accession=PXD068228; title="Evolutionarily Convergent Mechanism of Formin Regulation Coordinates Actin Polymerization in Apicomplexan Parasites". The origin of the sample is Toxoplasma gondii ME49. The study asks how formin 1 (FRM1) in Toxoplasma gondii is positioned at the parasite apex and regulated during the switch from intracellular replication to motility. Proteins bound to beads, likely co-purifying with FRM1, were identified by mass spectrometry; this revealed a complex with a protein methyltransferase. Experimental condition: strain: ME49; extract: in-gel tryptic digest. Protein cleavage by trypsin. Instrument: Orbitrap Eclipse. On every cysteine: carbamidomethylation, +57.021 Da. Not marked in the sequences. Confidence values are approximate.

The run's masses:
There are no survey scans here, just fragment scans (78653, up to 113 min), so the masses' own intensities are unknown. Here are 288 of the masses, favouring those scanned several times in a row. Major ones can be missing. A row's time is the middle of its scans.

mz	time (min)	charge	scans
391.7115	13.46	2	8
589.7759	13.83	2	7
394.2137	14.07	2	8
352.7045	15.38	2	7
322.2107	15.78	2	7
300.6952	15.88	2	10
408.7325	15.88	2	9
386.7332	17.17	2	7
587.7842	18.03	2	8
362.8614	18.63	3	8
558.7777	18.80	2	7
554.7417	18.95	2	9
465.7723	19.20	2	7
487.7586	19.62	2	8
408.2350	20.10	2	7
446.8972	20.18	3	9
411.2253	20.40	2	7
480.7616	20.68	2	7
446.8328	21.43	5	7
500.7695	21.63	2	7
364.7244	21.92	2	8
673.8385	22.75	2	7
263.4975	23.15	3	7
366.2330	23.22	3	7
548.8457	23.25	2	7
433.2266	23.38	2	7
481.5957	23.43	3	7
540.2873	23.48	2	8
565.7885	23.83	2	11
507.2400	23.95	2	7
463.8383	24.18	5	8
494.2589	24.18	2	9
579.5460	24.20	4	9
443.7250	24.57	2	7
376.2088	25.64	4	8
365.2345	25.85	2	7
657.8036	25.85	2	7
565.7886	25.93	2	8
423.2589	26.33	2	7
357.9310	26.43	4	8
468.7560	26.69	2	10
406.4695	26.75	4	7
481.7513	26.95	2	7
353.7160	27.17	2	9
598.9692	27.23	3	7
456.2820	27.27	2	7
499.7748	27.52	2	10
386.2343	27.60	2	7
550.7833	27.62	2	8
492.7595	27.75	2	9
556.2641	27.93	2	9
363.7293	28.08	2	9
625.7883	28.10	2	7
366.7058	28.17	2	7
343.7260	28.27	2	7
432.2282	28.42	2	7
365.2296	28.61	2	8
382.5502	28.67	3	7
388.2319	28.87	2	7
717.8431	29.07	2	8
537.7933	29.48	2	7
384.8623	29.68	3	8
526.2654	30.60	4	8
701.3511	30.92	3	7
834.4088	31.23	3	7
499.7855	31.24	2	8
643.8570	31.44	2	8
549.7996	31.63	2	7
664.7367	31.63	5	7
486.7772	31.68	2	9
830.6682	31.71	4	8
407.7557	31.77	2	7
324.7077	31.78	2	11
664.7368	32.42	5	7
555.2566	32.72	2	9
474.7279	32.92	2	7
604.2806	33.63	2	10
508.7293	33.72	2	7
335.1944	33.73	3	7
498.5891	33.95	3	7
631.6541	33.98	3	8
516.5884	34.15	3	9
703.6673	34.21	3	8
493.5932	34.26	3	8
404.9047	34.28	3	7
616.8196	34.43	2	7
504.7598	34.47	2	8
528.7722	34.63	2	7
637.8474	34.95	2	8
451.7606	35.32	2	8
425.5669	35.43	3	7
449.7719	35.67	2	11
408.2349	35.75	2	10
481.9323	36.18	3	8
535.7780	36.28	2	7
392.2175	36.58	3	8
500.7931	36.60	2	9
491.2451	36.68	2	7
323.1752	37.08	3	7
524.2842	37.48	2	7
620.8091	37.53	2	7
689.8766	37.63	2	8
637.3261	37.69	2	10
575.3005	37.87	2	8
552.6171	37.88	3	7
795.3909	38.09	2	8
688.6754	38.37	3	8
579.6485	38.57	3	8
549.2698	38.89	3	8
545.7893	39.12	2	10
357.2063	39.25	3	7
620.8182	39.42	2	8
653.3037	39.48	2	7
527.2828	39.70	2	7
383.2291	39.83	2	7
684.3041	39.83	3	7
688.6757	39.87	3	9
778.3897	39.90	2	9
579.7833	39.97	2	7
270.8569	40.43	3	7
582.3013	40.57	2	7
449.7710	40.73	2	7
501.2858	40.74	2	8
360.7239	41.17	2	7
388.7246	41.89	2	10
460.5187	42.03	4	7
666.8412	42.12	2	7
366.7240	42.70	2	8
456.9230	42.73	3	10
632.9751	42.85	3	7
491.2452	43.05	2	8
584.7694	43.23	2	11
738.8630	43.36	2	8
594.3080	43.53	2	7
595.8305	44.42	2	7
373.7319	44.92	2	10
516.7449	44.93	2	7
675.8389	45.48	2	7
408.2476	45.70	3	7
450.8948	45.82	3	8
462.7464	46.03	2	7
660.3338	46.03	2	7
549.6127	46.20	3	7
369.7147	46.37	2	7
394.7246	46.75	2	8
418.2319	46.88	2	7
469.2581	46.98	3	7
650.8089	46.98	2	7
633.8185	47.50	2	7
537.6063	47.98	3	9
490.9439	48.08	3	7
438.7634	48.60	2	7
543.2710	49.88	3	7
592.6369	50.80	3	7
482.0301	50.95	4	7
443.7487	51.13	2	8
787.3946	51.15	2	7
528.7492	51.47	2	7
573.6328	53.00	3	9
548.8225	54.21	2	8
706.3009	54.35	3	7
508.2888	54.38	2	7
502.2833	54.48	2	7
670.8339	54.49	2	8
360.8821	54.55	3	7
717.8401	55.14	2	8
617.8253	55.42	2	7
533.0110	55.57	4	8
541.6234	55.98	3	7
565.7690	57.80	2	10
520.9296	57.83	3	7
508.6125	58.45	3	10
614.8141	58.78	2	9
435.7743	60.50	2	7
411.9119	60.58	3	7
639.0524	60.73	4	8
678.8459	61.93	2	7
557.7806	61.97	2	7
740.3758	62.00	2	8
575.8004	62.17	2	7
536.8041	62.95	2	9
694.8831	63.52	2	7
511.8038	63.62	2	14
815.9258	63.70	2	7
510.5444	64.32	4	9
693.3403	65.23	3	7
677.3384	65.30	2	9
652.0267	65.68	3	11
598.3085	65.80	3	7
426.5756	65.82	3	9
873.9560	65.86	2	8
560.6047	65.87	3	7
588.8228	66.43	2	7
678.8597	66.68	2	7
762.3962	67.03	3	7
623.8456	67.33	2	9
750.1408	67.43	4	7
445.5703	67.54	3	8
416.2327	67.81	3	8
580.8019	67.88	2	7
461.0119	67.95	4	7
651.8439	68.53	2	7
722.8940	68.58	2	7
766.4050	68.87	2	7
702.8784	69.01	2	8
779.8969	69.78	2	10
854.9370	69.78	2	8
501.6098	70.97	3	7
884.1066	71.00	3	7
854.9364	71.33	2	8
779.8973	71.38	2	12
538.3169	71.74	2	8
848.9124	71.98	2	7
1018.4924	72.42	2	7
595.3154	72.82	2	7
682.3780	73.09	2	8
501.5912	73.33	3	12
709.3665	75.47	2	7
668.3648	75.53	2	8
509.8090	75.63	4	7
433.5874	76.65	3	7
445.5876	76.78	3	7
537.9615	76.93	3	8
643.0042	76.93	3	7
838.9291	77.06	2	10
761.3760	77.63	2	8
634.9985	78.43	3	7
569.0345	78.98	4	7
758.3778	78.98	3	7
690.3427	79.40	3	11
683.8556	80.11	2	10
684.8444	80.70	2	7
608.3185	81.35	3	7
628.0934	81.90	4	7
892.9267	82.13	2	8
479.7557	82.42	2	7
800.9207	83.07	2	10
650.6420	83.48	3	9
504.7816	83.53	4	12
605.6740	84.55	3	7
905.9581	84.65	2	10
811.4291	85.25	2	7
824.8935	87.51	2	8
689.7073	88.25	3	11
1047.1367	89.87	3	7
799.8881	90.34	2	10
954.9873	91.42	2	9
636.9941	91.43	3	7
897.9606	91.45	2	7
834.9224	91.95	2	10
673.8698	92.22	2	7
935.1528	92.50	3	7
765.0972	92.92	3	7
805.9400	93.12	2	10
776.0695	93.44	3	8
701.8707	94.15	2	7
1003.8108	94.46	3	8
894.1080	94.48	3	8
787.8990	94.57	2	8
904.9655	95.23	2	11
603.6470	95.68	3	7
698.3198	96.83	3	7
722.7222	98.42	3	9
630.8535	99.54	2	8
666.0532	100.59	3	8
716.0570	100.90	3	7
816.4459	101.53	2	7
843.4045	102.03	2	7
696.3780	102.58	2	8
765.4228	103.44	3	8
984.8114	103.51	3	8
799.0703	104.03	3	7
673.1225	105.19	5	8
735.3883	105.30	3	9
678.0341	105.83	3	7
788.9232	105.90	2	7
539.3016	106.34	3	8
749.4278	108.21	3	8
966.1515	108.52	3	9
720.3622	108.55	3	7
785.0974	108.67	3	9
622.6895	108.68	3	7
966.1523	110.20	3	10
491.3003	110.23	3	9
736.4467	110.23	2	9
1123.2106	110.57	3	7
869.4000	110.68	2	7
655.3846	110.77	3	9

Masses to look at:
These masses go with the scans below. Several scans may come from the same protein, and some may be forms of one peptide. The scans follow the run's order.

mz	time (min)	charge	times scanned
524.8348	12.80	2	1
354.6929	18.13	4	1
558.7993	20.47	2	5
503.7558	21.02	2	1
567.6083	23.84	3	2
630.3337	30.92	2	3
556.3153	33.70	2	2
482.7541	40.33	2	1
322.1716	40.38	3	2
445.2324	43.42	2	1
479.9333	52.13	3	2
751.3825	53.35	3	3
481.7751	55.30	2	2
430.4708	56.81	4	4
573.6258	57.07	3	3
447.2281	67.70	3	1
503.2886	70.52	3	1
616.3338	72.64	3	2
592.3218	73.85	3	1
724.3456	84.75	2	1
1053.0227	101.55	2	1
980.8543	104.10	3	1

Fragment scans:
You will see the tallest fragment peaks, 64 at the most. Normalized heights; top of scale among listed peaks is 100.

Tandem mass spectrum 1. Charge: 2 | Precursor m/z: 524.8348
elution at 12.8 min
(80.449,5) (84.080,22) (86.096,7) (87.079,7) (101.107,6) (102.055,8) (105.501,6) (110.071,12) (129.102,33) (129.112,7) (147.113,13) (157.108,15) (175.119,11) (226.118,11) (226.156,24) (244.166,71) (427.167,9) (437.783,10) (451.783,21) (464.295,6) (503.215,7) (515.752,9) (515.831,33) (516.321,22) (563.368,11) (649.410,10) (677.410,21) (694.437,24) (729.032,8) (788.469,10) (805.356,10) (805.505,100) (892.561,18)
Shortlist: {"RPPLVNKPK": 0.99}
Source protein: Uncharacterized protein (TGME49_276890, A0A125YIQ5)
Peak annotations:
* 805.505 = b7
* 244.166 = y2
* 129.102 = y1-H2O
* 515.831 = p-H2O++
* 226.156 = y2-H2O
* 84.080 = imm. K-NH3
* 516.321 = p-NH3++
* 677.410 = b6
* 451.783 = b8++
* 892.561 = y8
* 147.113 = y1
* 563.368 = b5
* 649.410 = a6
* 86.096 = imm. L/I
* 129.112 = a1
* 464.295 = b4
* 101.107 = imm. K

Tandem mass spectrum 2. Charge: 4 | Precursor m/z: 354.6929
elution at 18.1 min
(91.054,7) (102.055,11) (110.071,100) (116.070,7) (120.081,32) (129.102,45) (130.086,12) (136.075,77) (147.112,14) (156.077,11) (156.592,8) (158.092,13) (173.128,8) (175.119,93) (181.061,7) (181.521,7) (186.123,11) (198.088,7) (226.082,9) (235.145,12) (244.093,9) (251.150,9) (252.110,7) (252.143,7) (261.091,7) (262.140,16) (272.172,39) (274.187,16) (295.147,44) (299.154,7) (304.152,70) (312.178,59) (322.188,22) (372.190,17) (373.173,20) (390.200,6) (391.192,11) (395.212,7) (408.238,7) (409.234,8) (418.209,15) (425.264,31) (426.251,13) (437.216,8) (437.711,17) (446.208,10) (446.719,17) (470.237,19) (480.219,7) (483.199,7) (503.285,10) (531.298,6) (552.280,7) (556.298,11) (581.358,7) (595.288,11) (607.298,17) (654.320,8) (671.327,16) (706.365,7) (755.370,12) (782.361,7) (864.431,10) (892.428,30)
Shortlist: {"HTRPDVEGVIHR": 0.99}
Source protein: Uncharacterized protein (TGME49_276890, A0A125YIQ5)
Peak annotations:
* 110.071 = imm. H
* 175.119 = y1
* 304.152 = b5++
* 312.178 = y2
* 295.147 = y2-NH3
* 425.264 = y3
* 892.428 = b8
* 470.237 = internal-TRPD
* 607.298 = b5
* 437.711 = b8-H2O++
* 446.719 = b8++
* 418.209 = b7++
* 158.092 = y1-NH3
* 102.055 = imm. E
* 864.431 = a8
* 251.150 = internal-IH
* 156.592 = y2++
* 581.358 = y5
* 706.365 = b6
* 395.212 = b3
* 408.238 = y3-NH3

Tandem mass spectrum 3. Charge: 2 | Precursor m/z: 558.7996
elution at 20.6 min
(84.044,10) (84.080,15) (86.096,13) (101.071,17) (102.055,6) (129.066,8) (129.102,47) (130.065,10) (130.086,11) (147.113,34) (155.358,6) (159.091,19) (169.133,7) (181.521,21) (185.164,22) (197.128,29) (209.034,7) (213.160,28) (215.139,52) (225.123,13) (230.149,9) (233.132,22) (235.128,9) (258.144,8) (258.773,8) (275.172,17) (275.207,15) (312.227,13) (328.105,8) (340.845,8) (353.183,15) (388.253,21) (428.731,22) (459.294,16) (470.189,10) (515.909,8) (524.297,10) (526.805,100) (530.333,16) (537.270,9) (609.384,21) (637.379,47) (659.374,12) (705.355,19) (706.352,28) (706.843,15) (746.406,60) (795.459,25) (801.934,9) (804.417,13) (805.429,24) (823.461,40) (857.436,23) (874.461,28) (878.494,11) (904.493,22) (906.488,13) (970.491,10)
Shortlist: {"EIQSEAALQK": 0.99}
Source protein: DUF6827 domain-containing protein (TGME49_306650, S8G6Z4)
Peak annotations:
* 746.406 = y7
* 215.139 = a2
* 129.102 = y1-H2O
* 147.113 = y1
* 874.461 = y8
* 857.436 = y8-NH3
* 428.731 = y8-H2O++
* 388.253 = y3
* 275.172 = y2
* 101.071 = imm. Q
* 530.333 = y5
* 459.294 = y4
* 353.183 = b3-H2O
* 84.080 = imm. K-NH3
* 86.096 = imm. L/I
* 225.123 = b2-H2O
* 659.374 = y6
* 130.086 = y1-NH3
* 970.491 = b9
* 84.044 = imm. E-H2O
* 258.144 = y2-NH3
* 102.055 = a1

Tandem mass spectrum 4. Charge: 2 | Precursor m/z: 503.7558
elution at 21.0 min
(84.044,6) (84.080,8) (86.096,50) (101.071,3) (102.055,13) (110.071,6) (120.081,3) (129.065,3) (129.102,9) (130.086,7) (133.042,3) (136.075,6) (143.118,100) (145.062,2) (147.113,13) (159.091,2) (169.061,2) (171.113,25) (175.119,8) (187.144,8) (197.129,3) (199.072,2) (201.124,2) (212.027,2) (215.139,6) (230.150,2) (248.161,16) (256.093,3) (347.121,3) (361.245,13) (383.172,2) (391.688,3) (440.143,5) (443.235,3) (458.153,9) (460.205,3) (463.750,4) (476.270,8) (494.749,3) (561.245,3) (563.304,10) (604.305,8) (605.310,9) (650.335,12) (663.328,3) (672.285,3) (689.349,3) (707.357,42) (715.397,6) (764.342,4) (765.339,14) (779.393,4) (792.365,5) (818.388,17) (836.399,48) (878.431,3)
Shortlist: {"GLEGSSDLTK": 0.99}
Source protein: Uncharacterized protein (TGME49_276890, A0A125YIQ5)
Peak annotations:
* 143.118 = a2
* 86.096 = imm. L/I
* 836.399 = y8
* 707.357 = y7
* 171.113 = b2
* 818.388 = y8-H2O
* 248.161 = y2
* 147.113 = y1
* 102.055 = imm. E
* 361.245 = y3
* 650.335 = y6
* 563.304 = y5
* 129.102 = y1-H2O
* 187.144 = internal-LT-CO
* 476.270 = y4
* 84.080 = imm. K-NH3
* 130.086 = y1-NH3
* 215.139 = internal-LT
* 84.044 = imm. E-H2O
* 197.129 = internal-LT-H2O
* 494.749 = p-H2O++
* 347.121 = internal-GSSD
* 689.349 = y7-H2O
* 230.150 = y2-H2O
* 145.062 = internal-GS

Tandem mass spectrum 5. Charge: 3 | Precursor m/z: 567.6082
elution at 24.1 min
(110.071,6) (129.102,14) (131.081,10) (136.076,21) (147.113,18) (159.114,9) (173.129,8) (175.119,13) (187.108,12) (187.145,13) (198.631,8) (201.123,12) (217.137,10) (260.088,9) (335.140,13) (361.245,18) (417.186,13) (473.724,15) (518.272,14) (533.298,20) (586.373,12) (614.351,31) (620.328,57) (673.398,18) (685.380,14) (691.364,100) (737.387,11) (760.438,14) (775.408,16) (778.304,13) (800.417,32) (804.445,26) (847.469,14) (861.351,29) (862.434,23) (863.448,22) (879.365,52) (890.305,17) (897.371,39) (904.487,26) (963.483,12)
Shortlist: {"EAAAHSDGGTLASGDLTK": 0.90}
Source protein: Uncharacterized protein (TGME49_276890, A0A125YIQ5)
Peak annotations:
* 691.364 = y7
* 620.328 = y6
* 879.365 = b10-H2O
* 897.371 = b10
* 804.445 = y8
* 533.298 = y5
* 361.245 = y3
* 147.113 = y1
* 129.102 = y1-H2O
* 260.088 = internal-SDG
* 110.071 = imm. H

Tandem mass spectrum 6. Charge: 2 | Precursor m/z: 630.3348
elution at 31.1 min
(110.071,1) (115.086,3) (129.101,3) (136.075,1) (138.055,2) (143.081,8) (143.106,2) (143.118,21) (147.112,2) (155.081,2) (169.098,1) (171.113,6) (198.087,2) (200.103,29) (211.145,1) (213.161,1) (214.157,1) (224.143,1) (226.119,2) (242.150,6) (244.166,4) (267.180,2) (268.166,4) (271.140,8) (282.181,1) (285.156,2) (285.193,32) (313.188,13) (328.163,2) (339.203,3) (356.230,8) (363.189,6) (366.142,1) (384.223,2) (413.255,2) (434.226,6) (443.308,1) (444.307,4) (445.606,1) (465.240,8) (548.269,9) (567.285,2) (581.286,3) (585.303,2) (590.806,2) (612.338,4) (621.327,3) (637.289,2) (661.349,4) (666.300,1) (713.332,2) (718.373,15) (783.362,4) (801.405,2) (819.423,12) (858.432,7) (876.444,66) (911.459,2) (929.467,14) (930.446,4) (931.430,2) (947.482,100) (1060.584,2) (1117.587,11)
Shortlist: {"AAGIAGTGLNASEK": 0.99}
Source protein: DUF6827 domain-containing protein (TGME49_306650, S8G6Z4)
Peak annotations:
* 947.482 = y10
* 876.444 = y9
* 285.193 = a4
* 200.103 = b3
* 143.118 = internal-GI-CO
* 718.373 = y7
* 929.467 = y10-H2O
* 313.188 = b4
* 819.423 = y8
* 1117.587 = y12
* 548.269 = y5
* 143.081 = b2
* 465.240 = y10-H2O++
* 356.230 = a5
* 858.432 = y9-H2O
* 242.150 = internal-AGI
* 363.189 = y3
* 171.113 = internal-GI
* 434.226 = y4
* 661.349 = y6
* 930.446 = y10-NH3
* 115.086 = a2
* 129.101 = y1-H2O
* 621.327 = p-H2O++
* 147.112 = y1
* 285.156 = internal-GLN
* 384.223 = b5
* 801.405 = y8-H2O

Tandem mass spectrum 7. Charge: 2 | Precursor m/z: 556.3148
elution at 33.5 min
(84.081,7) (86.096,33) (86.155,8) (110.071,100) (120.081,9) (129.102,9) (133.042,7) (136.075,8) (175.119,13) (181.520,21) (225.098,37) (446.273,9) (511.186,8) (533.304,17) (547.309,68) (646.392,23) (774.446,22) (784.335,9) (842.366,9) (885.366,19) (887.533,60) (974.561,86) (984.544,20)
Shortlist: {"HSLQLSASLR": 0.99}
Source protein: Uncharacterized protein (TGME49_276890, A0A125YIQ5)
Peak annotations:
* 110.071 = imm. H
* 974.561 = y9
* 547.309 = p-H2O++
* 887.533 = y8
* 225.098 = b2
* 86.096 = imm. L/I
* 646.392 = y6
* 774.446 = y7
* 533.304 = y5
* 175.119 = y1
* 446.273 = y4

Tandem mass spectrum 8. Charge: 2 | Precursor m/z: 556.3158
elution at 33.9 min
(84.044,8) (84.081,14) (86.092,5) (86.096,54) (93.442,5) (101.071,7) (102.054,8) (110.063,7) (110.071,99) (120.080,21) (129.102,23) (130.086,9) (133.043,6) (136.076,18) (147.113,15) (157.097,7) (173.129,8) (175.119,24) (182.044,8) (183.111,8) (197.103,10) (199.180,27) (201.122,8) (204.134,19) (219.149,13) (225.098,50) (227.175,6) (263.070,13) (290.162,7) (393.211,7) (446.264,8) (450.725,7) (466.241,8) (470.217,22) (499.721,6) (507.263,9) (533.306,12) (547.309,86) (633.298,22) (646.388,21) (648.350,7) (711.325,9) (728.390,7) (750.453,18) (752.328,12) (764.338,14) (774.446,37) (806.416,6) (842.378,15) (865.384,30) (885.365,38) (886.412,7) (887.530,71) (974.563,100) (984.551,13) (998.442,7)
The same precursor as scan 7 and at about the same time. The peaks in common include that scan's b2, y1, y5, y6, y7, y8 and y9.
Shortlist: {"HSLQLSASLR": 0.99}
Source protein: Uncharacterized protein (TGME49_276890, A0A125YIQ5)
Peak annotations:
* 974.563 = y9
* 110.071 = imm. H
* 547.309 = p-H2O++
* 887.530 = y8
* 86.096 = imm. L/I
* 225.098 = b2
* 774.446 = y7
* 175.119 = y1
* 646.388 = y6
* 533.306 = y5
* 197.103 = a2
* 84.044 = imm. Q-NH3
* 183.111 = internal-SL-H2O
* 201.122 = internal-SL
* 173.129 = internal-SL-CO
* 466.241 = b4
* 101.071 = imm. Q
* 648.350 = b6-H2O
* 806.416 = b8-H2O

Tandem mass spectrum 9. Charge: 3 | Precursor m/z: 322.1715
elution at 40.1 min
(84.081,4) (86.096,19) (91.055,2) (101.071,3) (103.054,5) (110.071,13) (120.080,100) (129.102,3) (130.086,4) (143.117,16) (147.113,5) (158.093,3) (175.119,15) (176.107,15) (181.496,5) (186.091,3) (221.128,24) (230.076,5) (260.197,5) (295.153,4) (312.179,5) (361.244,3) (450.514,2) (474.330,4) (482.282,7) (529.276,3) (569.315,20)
Shortlist: {"FTFSGLHR": 0.99}
Source protein: DUF6827 domain-containing protein (TGME49_306650, S8G6Z4)
Peak annotations:
* 120.080 = imm. F
* 221.128 = a2
* 569.315 = y5
* 86.096 = imm. L/I
* 175.119 = y1
* 110.071 = imm. H
* 482.282 = y4
* 312.179 = y2
* 295.153 = y2-NH3
* 158.093 = y1-NH3

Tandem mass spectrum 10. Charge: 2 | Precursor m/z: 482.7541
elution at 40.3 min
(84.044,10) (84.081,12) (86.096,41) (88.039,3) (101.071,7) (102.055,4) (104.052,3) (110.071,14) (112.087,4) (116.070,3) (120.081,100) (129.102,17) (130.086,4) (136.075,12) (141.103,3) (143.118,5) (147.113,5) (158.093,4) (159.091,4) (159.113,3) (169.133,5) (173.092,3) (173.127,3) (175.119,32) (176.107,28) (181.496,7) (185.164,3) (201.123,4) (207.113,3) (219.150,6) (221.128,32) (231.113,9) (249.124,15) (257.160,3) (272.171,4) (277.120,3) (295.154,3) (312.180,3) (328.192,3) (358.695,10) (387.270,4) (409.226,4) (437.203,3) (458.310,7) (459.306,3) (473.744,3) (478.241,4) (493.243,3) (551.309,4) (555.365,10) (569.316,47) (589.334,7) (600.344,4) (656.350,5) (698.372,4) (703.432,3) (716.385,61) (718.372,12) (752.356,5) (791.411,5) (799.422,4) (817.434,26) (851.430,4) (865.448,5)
Same neutral mass as scan 9, at another charge and at about the same time. Shared peaks include scan 9's y1, y2 and y5.
Shortlist: {"FTFSGLHR": 0.99}
Source protein: DUF6827 domain-containing protein (TGME49_306650, S8G6Z4)
Peak annotations:
* 120.081 = imm. F
* 716.385 = y6
* 569.316 = y5
* 86.096 = imm. L/I
* 221.128 = a2
* 175.119 = y1
* 817.434 = y7
* 249.124 = b2
* 110.071 = imm. H
* 358.695 = y6++
* 231.113 = b2-H2O
* 112.087 = imm. R-NH3
* 698.372 = y6-H2O
* 551.309 = y5-H2O
* 799.422 = y7-H2O
* 158.093 = y1-NH3
* 473.744 = p-H2O++
* 295.154 = y2-NH3
* 312.180 = y2

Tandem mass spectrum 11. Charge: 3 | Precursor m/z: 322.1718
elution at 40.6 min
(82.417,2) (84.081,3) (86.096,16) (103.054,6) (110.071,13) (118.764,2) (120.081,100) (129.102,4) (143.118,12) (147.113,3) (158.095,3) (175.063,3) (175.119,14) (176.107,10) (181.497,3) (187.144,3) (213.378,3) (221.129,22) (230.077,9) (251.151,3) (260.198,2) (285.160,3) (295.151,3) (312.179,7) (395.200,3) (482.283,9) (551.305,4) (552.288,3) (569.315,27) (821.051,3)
The same neutral mass as scan 10, in a different charge state and at about the same time. The peaks in common include scan 10's y1, y2 and y5.
Shortlist: {"FTFSGLHR": 0.99}
Source protein: DUF6827 domain-containing protein (TGME49_306650, S8G6Z4)
Peak annotations:
* 120.081 = imm. F
* 569.315 = y5
* 221.129 = a2
* 86.096 = imm. L/I
* 175.119 = y1
* 110.071 = imm. H
* 482.283 = y4
* 312.179 = y2
* 551.305 = y5-H2O
* 552.288 = y5-NH3
* 295.151 = y2-NH3
* 251.151 = internal-LH
* 158.095 = y1-NH3
* 285.160 = y5++

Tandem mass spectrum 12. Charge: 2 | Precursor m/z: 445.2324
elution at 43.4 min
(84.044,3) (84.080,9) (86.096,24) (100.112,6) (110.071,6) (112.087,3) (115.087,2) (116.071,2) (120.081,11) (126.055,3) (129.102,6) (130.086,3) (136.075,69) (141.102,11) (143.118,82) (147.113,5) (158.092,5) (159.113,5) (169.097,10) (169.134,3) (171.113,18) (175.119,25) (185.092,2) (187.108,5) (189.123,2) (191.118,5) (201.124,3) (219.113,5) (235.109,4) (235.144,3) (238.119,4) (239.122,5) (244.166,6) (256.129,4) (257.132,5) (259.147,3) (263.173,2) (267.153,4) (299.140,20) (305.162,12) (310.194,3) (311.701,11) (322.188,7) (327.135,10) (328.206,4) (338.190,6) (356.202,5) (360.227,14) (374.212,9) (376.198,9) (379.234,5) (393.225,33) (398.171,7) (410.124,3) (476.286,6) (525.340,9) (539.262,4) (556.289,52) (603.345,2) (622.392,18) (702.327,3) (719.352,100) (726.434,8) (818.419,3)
Shortlist: {"AVYYAFR": 0.99}
Source protein: Uncharacterized protein (TGME49_276890, A0A125YIQ5)
Peak annotations:
* 719.352 = y5
* 143.118 = a2
* 136.075 = imm. Y
* 556.289 = y4
* 393.225 = y3
* 175.119 = y1
* 299.140 = internal-YY-CO
* 171.113 = b2
* 305.162 = y2-NH3
* 120.081 = imm. F
* 327.135 = internal-YY
* 376.198 = y3-NH3
* 398.171 = internal-YYA
* 322.188 = y2
* 158.092 = y1-NH3
* 219.113 = internal-AF
* 191.118 = internal-AF-CO
* 235.109 = internal-YA
* 539.262 = y4-NH3
* 818.419 = y6
* 702.327 = y5-NH3
* 112.087 = imm. R-NH3

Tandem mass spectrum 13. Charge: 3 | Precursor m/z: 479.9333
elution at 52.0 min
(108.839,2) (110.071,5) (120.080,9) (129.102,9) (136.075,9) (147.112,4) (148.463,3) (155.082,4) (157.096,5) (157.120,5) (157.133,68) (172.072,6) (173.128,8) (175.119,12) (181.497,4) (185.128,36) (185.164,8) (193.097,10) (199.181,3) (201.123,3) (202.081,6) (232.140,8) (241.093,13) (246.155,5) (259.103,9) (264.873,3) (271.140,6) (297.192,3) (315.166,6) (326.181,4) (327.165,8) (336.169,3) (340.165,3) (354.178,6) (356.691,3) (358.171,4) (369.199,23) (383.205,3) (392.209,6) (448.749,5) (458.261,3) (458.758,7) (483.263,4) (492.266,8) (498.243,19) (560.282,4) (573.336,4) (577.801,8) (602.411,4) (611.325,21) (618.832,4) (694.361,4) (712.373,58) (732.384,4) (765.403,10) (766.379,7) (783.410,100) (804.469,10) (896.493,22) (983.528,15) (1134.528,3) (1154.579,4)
Shortlist: {"ALVGNSLATLEHGR": 0.99}
Source protein: Uncharacterized protein (TGME49_276890, A0A125YIQ5)
Peak annotations:
* 783.410 = y7
* 157.133 = a2
* 712.373 = y6
* 185.128 = b2
* 369.199 = y3
* 896.493 = y8
* 611.325 = y5
* 498.243 = y4
* 983.528 = y9
* 241.093 = internal-GNS-H2O
* 175.119 = y1
* 765.403 = y7-H2O
* 129.102 = internal-VG-CO
* 259.103 = internal-GNS
* 232.140 = y2
* 492.266 = y9++
* 173.128 = internal-SL-CO
* 577.801 = y11++
* 766.379 = y7-NH3
* 172.072 = internal-GN
* 315.166 = internal-NSL
* 392.209 = y7++
* 202.081 = internal-NS
* 271.140 = internal-VGN
* 448.749 = y8++
* 110.071 = imm. H
* 157.096 = internal-VG
* 483.263 = y9-H2O++
* 358.171 = internal-VGNS
* 694.361 = y6-H2O
* 201.123 = internal-SL
* 383.205 = y7-H2O++
* 356.691 = y6++

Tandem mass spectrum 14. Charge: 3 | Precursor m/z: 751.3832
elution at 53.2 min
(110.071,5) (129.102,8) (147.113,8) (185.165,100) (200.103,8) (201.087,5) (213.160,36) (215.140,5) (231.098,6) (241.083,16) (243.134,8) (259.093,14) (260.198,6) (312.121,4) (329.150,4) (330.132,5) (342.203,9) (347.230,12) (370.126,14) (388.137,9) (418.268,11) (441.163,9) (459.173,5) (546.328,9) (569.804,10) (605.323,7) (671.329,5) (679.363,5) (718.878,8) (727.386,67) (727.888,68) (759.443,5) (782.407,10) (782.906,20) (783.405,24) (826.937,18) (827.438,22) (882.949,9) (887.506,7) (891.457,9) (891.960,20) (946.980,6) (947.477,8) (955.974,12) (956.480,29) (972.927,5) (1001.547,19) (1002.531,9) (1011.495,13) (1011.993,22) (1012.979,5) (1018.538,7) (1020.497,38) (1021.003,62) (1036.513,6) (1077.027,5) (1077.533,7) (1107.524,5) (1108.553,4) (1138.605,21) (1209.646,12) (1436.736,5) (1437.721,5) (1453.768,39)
Shortlist: {"VIEEEAQPFAHNQNVQASLK": 0.99}
Source protein: DUF6827 domain-containing protein (TGME49_306650, S8G6Z4)
Peak annotations:
* 185.165 = a2
* 727.888 = y13++ isotope
* 727.386 = y13++
* 1021.003 = y18++ isotope
* 1453.768 = y13
* 1020.497 = y18++
* 213.160 = b2
* 783.405 = y14-NH3++ isotope
* 827.438 = y15++ isotope
* 1011.993 = y18-NH3++
* 1138.605 = y10
* 782.906 = y14-NH3++
* 1001.547 = y9
* 826.937 = y15++
* 241.083 = internal-EE-H2O
* 370.126 = internal-EEE-H2O
* 259.093 = internal-EE
* 1011.495 = y18-H2O++
* 347.230 = y3
* 1209.646 = y11
* 955.974 = y17++
* 418.268 = y4
* 569.804 = y10++
* 782.407 = y14-H2O++
* 388.137 = internal-EEE
* 342.203 = b3
* 546.328 = y5
* 882.949 = y16-NH3++
* 891.457 = y16++
* 947.477 = y17-NH3++
* 200.103 = internal-AQ
* 129.102 = y1-H2O
* 718.878 = y13-NH3++
* 147.113 = y1
* 243.134 = internal-IE
* 887.506 = y8
* 605.323 = y11++
* 1077.533 = y19++ isotope
* 260.198 = y2
* 946.980 = y17-H2O++
* 231.098 = internal-EE-CO
* 671.329 = b6
* 1436.736 = y13-NH3
* 215.140 = internal-IE-CO
* 110.071 = imm. H
* 330.132 = internal-EEA
* 201.087 = internal-EA
* 759.443 = y7
* 459.173 = internal-EEEA
* 1077.027 = y19++
* 312.121 = internal-EEA-H2O

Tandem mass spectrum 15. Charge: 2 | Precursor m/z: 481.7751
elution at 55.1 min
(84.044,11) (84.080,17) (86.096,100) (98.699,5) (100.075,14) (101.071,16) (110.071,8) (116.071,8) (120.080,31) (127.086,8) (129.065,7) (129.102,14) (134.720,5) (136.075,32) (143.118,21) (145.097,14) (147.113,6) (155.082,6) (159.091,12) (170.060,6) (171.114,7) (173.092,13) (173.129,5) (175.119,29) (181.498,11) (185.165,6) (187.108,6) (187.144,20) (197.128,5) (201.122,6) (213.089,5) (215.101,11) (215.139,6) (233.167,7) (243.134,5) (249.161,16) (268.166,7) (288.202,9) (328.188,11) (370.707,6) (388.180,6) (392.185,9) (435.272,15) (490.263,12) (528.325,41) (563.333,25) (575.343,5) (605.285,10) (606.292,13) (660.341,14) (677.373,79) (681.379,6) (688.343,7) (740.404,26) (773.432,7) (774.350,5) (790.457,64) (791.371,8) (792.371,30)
Shortlist: {"ATLNQFLR": 0.99}
Source protein: Uncharacterized protein (TGME49_276890, A0A125YIQ5)
Peak annotations:
* 86.096 = imm. L/I
* 677.373 = y5
* 790.457 = y6
* 120.080 = imm. F
* 175.119 = y1
* 563.333 = y4
* 187.144 = internal-TL-CO
* 101.071 = imm. Q
* 435.272 = y3
* 145.097 = a2
* 660.341 = y5-NH3
* 173.092 = b2
* 84.044 = imm. Q-NH3
* 288.202 = y2
* 773.432 = y6-NH3
* 268.166 = b3-H2O
* 215.139 = internal-TL
* 155.082 = b2-H2O
* 197.128 = internal-TL-H2O

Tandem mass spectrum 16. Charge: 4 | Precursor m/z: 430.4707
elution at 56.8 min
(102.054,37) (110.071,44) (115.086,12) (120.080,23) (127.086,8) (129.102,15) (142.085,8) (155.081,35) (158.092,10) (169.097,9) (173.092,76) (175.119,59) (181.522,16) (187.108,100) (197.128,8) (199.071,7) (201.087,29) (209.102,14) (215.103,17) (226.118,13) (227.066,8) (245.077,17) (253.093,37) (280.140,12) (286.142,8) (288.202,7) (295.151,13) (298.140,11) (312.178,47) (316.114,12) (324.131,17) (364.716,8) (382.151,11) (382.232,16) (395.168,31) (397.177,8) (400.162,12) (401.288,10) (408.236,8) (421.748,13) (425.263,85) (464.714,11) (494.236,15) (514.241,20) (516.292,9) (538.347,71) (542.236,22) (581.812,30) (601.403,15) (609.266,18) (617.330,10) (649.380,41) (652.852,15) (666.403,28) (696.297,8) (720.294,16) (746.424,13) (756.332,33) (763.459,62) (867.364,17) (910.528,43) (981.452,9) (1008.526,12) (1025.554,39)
Shortlist: {"AEDVAAHDFPQLLHR": 0.99}
Source protein: DUF6827 domain-containing protein (TGME49_306650, S8G6Z4)
Peak annotations:
* 187.108 = internal-DV-CO
* 425.263 = y3
* 173.092 = a2
* 538.347 = y4
* 763.459 = y6
* 175.119 = y1
* 312.178 = y2
* 110.071 = imm. H
* 910.528 = y7
* 649.380 = y5-NH3
* 1025.554 = y8
* 102.054 = imm. E
* 253.093 = internal-HD
* 395.168 = internal-AAHD
* 581.812 = y9++
* 201.087 = b2
* 666.403 = y5
* 120.080 = imm. F
* 215.103 = internal-DV
* 245.077 = internal-ED
* 324.131 = internal-AHD
* 382.232 = y6++
* 652.852 = y11++
* 209.102 = internal-AH
* 226.118 = internal-PQ
* 746.424 = y6-NH3
* 295.151 = y2-NH3
* 1008.526 = y8-NH3
* 280.140 = internal-AAH
* 316.114 = b3
* 400.162 = internal-HDF
* 617.330 = y10++
* 158.092 = y1-NH3
* 408.236 = y3-NH3
* 227.066 = internal-ED-H2O
* 286.142 = internal-DVA
* 397.177 = b4-H2O

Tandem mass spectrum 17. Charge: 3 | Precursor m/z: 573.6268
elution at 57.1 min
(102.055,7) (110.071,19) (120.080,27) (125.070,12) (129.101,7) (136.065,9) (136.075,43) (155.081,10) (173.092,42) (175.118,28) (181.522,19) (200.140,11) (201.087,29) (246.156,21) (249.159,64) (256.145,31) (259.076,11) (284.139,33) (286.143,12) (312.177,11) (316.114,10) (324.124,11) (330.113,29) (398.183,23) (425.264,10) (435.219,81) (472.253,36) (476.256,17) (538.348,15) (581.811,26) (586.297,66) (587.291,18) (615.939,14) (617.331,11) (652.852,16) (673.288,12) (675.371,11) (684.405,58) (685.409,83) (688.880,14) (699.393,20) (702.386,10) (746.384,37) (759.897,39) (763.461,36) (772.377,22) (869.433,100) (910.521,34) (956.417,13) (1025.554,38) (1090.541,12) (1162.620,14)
The same neutral mass as scan 16, in a different charge state and at about the same time. Shared peaks include scan 16's y3, y4, y6, y7, y8, y9++, y10++ and y11++.
Shortlist: {"AEDVAAHDFPQLLHR": 0.99}
Source protein: DUF6827 domain-containing protein (TGME49_306650, S8G6Z4)
Peak annotations:
* 173.092 = a2
* 759.897 = y13++
* 1025.554 = y8
* 763.461 = y6
* 910.521 = y7
* 201.087 = b2
* 175.118 = y1
* 120.080 = imm. F
* 581.811 = y9++
* 110.071 = imm. H
* 652.852 = y11++
* 538.348 = y4
* 1162.620 = y9
* 956.417 = b9
* 286.143 = internal-DVA
* 312.177 = y2
* 617.331 = y10++
* 425.264 = y3
* 702.386 = y12++
* 316.114 = b3
* 102.055 = imm. E

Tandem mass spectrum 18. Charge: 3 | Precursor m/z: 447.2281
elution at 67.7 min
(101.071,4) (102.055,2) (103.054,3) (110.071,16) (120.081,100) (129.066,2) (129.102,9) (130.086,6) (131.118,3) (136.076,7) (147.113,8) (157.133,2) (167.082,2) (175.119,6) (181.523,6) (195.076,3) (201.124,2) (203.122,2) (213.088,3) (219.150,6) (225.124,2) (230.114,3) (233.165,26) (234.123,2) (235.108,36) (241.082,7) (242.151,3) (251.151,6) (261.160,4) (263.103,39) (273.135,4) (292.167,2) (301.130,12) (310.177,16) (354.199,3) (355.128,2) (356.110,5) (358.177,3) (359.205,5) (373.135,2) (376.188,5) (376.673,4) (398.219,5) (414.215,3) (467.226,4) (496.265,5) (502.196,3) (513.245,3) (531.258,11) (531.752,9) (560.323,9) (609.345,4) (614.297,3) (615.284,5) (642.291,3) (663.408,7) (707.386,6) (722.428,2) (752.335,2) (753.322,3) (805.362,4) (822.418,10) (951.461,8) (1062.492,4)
Shortlist: {"FLQEDFLHYK": 0.99}
Source protein: Uncharacterized protein (TGME49_276890, A0A125YIQ5)
Peak annotations:
* 120.081 = imm. F
* 263.103 = internal-DF
* 235.108 = internal-DF-CO
* 233.165 = a2
* 310.177 = y2
* 110.071 = imm. H
* 301.130 = internal-HY
* 531.258 = y8-H2O++
* 822.418 = y6
* 531.752 = y8-NH3++
* 560.323 = y4
* 129.102 = y1-H2O
* 951.461 = y7
* 147.113 = y1
* 136.076 = imm. Y
* 251.151 = internal-LH
* 707.386 = y5
* 130.086 = y1-NH3
* 376.188 = internal-DFL
* 615.284 = b5-H2O
* 398.219 = internal-FLH
* 467.226 = y7-H2O++
* 273.135 = internal-HY-CO
* 101.071 = imm. Q
* 1062.492 = y8-NH3
* 261.160 = b2
* 513.245 = internal-DFLH
* 354.199 = y5++
* 414.215 = internal-LHY
* 242.151 = internal-LQ
* 102.055 = imm. E
* 292.167 = y2-H2O
* 373.135 = internal-QED
* 355.128 = internal-QED-H2O

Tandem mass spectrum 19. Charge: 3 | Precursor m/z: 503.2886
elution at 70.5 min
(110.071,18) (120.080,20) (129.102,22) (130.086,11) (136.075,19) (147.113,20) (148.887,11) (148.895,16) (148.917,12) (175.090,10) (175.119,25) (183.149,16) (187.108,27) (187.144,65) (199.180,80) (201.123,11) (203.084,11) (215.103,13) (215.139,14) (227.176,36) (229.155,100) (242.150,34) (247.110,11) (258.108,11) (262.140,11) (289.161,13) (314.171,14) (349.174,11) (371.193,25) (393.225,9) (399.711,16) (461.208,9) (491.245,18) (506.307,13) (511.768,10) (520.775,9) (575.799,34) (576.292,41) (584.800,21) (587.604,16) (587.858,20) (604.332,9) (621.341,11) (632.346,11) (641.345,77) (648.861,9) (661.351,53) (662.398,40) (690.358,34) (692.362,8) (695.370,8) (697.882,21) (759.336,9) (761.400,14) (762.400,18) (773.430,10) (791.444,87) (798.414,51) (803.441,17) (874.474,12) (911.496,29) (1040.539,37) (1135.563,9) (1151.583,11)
Shortlist: {"LLLQELHGLAASDK": 0.99}
Source protein: Uncharacterized protein (TGME49_276890, A0A125YIQ5)
Peak annotations:
* 199.180 = a2
* 641.345 = y12++
* 661.351 = y7
* 798.414 = y8
* 576.292 = y11-NH3++
* 1040.539 = y10
* 227.176 = b2
* 575.799 = y11-H2O++
* 242.150 = internal-LQ
* 911.496 = y9
* 371.193 = internal-LQE
* 129.102 = y1-H2O
* 697.882 = y13++
* 584.800 = y11++
* 147.113 = y1
* 110.071 = imm. H
* 491.245 = y5
* 399.711 = y8++
* 632.346 = y12-H2O++
* 130.086 = y1-NH3
* 262.140 = y2
* 258.108 = internal-QE
* 1151.583 = y11-NH3
* 349.174 = y3
* 511.768 = y10-H2O++
* 175.090 = y3++
* 520.775 = y10++
* 604.332 = y6

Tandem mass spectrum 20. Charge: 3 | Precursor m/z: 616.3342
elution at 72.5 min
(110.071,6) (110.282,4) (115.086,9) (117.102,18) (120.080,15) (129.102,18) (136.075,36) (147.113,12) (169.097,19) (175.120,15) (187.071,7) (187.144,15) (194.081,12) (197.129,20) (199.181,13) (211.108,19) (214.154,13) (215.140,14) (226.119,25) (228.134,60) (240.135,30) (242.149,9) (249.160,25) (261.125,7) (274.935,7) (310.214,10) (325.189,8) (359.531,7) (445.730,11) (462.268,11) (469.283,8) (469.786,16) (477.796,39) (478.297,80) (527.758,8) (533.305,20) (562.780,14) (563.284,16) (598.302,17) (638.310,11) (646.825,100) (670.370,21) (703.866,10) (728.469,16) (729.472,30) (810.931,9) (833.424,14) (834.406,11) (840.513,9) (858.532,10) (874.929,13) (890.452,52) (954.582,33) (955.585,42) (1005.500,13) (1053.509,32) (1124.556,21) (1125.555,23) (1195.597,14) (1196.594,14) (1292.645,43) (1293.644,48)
Shortlist: {"VQLTLPAAYGYHASLSR": 0.99}
Source protein: Uncharacterized protein (TGME49_276890, A0A125YIQ5)
Peak annotations:
* 646.825 = y12++
* 228.134 = b2
* 890.452 = y8
* 1293.644 = y12 isotope
* 1292.645 = y12
* 136.075 = imm. Y
* 1053.509 = y9
* 240.135 = internal-PAA
* 1125.555 = y10 isotope
* 670.370 = y6
* 1124.556 = y10
* 197.129 = internal-LT-H2O
* 533.305 = y5
* 211.108 = b2-NH3
* 169.097 = internal-PA
* 598.302 = y11++
* 563.284 = y10++ isotope
* 175.120 = y1
* 187.144 = internal-LT-CO
* 1196.594 = y11 isotope
* 215.140 = internal-LT
* 562.780 = y10++
* 833.424 = y7
* 1195.597 = y11
* 214.154 = internal-QL-CO
* 445.730 = y8++
* 638.310 = y12-NH3++
* 462.268 = y4
* 242.149 = internal-QL
* 110.071 = imm. H

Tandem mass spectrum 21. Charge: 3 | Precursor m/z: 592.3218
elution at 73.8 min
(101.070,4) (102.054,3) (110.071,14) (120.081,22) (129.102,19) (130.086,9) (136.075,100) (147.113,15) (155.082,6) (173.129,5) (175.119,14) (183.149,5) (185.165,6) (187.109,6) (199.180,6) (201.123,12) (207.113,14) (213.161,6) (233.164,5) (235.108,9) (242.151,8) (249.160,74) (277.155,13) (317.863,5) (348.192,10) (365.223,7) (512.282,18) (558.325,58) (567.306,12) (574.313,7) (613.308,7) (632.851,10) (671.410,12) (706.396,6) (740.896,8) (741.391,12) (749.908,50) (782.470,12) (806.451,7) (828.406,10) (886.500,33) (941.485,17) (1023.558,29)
Shortlist: {"YLSFLQHSQLPGGSLK": 0.99}
Source protein: Uncharacterized protein (TGME49_276890, A0A125YIQ5)
Peak annotations:
* 136.075 = imm. Y
* 249.160 = a2
* 558.325 = y6
* 749.908 = y14++
* 886.500 = y9
* 1023.558 = y10
* 120.081 = imm. F
* 129.102 = y1-H2O
* 512.282 = y10++
* 147.113 = y1
* 110.071 = imm. H
* 207.113 = internal-SF-CO
* 277.155 = b2
* 567.306 = y11-H2O++
* 741.391 = y14-NH3++
* 201.123 = internal-LS
* 671.410 = y7
* 632.851 = y12++
* 348.192 = internal-LSF
* 235.108 = internal-SF
* 130.086 = y1-NH3
* 740.896 = y14-H2O++
* 242.151 = internal-LQ
* 806.451 = y15++
* 706.396 = y13++
* 155.082 = internal-PG
* 173.129 = internal-LS-CO
* 101.070 = imm. Q

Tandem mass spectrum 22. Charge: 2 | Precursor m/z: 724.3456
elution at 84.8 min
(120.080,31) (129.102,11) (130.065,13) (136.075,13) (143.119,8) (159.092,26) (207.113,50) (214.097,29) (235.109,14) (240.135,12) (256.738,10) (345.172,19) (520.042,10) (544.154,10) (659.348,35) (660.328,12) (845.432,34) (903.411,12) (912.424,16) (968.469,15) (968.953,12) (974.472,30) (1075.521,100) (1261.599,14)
Shortlist: {"WWTEWGIENAR": 0.90}
Source protein: Uncharacterized protein (TGME49_276890, A0A125YIQ5)
Peak annotations:
* 1075.521 = y9
* 659.348 = y6
* 845.432 = y7
* 974.472 = y8
* 159.092 = imm. W
* 345.172 = a2
* 1261.599 = y10

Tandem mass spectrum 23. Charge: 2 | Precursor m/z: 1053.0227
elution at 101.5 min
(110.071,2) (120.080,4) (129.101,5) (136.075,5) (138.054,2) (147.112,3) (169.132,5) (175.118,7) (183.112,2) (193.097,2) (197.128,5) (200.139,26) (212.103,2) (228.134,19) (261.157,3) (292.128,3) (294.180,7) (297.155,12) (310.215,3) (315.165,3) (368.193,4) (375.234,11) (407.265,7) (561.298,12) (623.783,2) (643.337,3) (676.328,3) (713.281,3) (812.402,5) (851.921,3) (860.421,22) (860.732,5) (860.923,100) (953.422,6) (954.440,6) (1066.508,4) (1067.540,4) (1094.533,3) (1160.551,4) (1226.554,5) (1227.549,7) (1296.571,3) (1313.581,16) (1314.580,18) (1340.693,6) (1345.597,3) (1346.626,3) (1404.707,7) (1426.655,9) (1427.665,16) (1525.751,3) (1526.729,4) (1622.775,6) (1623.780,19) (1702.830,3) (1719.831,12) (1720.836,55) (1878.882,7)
Shortlist: {"NISAPPVLSCLYNDADSLR": 0.99}
Source protein: Uncharacterized protein (TGME49_276890, A0A125YIQ5)
Peak annotations:
* 200.139 = a2
* 860.421 = y15++
* 228.134 = b2
* 1314.580 = y11 isotope
* 1313.581 = y11
* 1719.831 = y15
* 561.298 = y5
* 297.155 = b3-H2O
* 375.234 = y3
* 1426.655 = y12
* 294.180 = internal-PPV
* 407.265 = internal-PPVL
* 175.118 = y1
* 1227.549 = y10 isotope
* 1622.775 = y14
* 953.422 = y8
* 1226.554 = y10
* 136.075 = imm. Y
* 1066.508 = y9
* 368.193 = b4-H2O
* 1526.729 = b14-H2O
* 1296.571 = y11-NH3
* 1525.751 = y13
* 1702.830 = y15-NH3
* 851.921 = y15-NH3++
* 676.328 = y6
* 315.165 = b3

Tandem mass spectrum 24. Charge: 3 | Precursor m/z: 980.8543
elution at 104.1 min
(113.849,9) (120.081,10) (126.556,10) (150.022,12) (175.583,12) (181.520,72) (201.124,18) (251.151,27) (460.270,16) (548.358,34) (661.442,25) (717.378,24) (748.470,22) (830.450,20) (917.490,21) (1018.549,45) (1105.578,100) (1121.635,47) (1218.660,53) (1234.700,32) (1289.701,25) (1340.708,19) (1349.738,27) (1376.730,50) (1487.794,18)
Shortlist: {"LHLALLSSSQALDSQSALSTSLQELAEK": 0.99}
Source protein: Uncharacterized protein (TGME49_276890, A0A125YIQ5)
Peak annotations:
* 1105.578 = y10
* 1218.660 = y11
* 1376.730 = y13
* 1121.635 = b11
* 1018.549 = y9
* 548.358 = b5
* 1234.700 = b12
* 1349.738 = b13
* 251.151 = b2
* 661.442 = b6
* 1289.701 = y12
* 717.378 = y6
* 748.470 = b7
* 917.490 = y8
* 830.450 = y7
* 201.124 = internal-LS
* 460.270 = y4

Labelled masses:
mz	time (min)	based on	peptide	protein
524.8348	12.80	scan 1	RPPLVNKPK	Uncharacterized protein (A0A125YIQ5)
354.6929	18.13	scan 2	HTRPDVEGVIHR	Uncharacterized protein (A0A125YIQ5)
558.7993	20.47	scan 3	EIQSEAALQK	DUF6827 domain-containing protein (S8G6Z4)
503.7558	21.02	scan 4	GLEGSSDLTK	Uncharacterized protein (A0A125YIQ5)
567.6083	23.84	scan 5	EAAAHSDGGTLASGDLTK	Uncharacterized protein (A0A125YIQ5)
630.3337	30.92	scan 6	AAGIAGTGLNASEK	DUF6827 domain-containing protein (S8G6Z4)
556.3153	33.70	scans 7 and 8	HSLQLSASLR	Uncharacterized protein (A0A125YIQ5)
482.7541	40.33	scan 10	FTFSGLHR	DUF6827 domain-containing protein (S8G6Z4)
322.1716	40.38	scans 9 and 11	FTFSGLHR	DUF6827 domain-containing protein (S8G6Z4)
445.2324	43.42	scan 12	AVYYAFR	Uncharacterized protein (A0A125YIQ5)
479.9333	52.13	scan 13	ALVGNSLATLEHGR	Uncharacterized protein (A0A125YIQ5)
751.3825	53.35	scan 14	VIEEEAQPFAHNQNVQASLK	DUF6827 domain-containing protein (S8G6Z4)
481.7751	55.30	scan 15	ATLNQFLR	Uncharacterized protein (A0A125YIQ5)
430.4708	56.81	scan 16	AEDVAAHDFPQLLHR	DUF6827 domain-containing protein (S8G6Z4)
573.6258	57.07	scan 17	AEDVAAHDFPQLLHR	DUF6827 domain-containing protein (S8G6Z4)
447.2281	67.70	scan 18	FLQEDFLHYK	Uncharacterized protein (A0A125YIQ5)
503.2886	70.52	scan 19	LLLQELHGLAASDK	Uncharacterized protein (A0A125YIQ5)
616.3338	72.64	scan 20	VQLTLPAAYGYHASLSR	Uncharacterized protein (A0A125YIQ5)
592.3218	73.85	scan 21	YLSFLQHSQLPGGSLK	Uncharacterized protein (A0A125YIQ5)
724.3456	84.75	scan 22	WWTEWGIENAR	Uncharacterized protein (A0A125YIQ5)
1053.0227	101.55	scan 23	NISAPPVLSCLYNDADSLR	Uncharacterized protein (A0A125YIQ5)
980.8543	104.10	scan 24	LHLALLSSSQALDSQSALSTSLQELAEK	Uncharacterized protein (A0A125YIQ5)

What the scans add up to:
- Scans 1, 2, 4, 5, 7, 8, 12, 13, 15, 18, 19, 20, 21, 22, 23 and 24: 15 peptides of Uncharacterized protein (TGME49_276890, A0A125YIQ5). These scans cover residues 42-60, 93-118, 121-132, 214-223, 257-274, 298-313, 402-415, 435-448, 465-475, 525-531, 713-750, 863-872 and 1155-1162 of its 1174 residues.
- Scans 3, 6, 9, 10, 11, 14, 16 and 17: 5 peptides of DUF6827 domain-containing protein (TGME49_306650, S8G6Z4). These scans cover residues 112-136, 169-188, 217-230 and 276-283 of its 286 residues.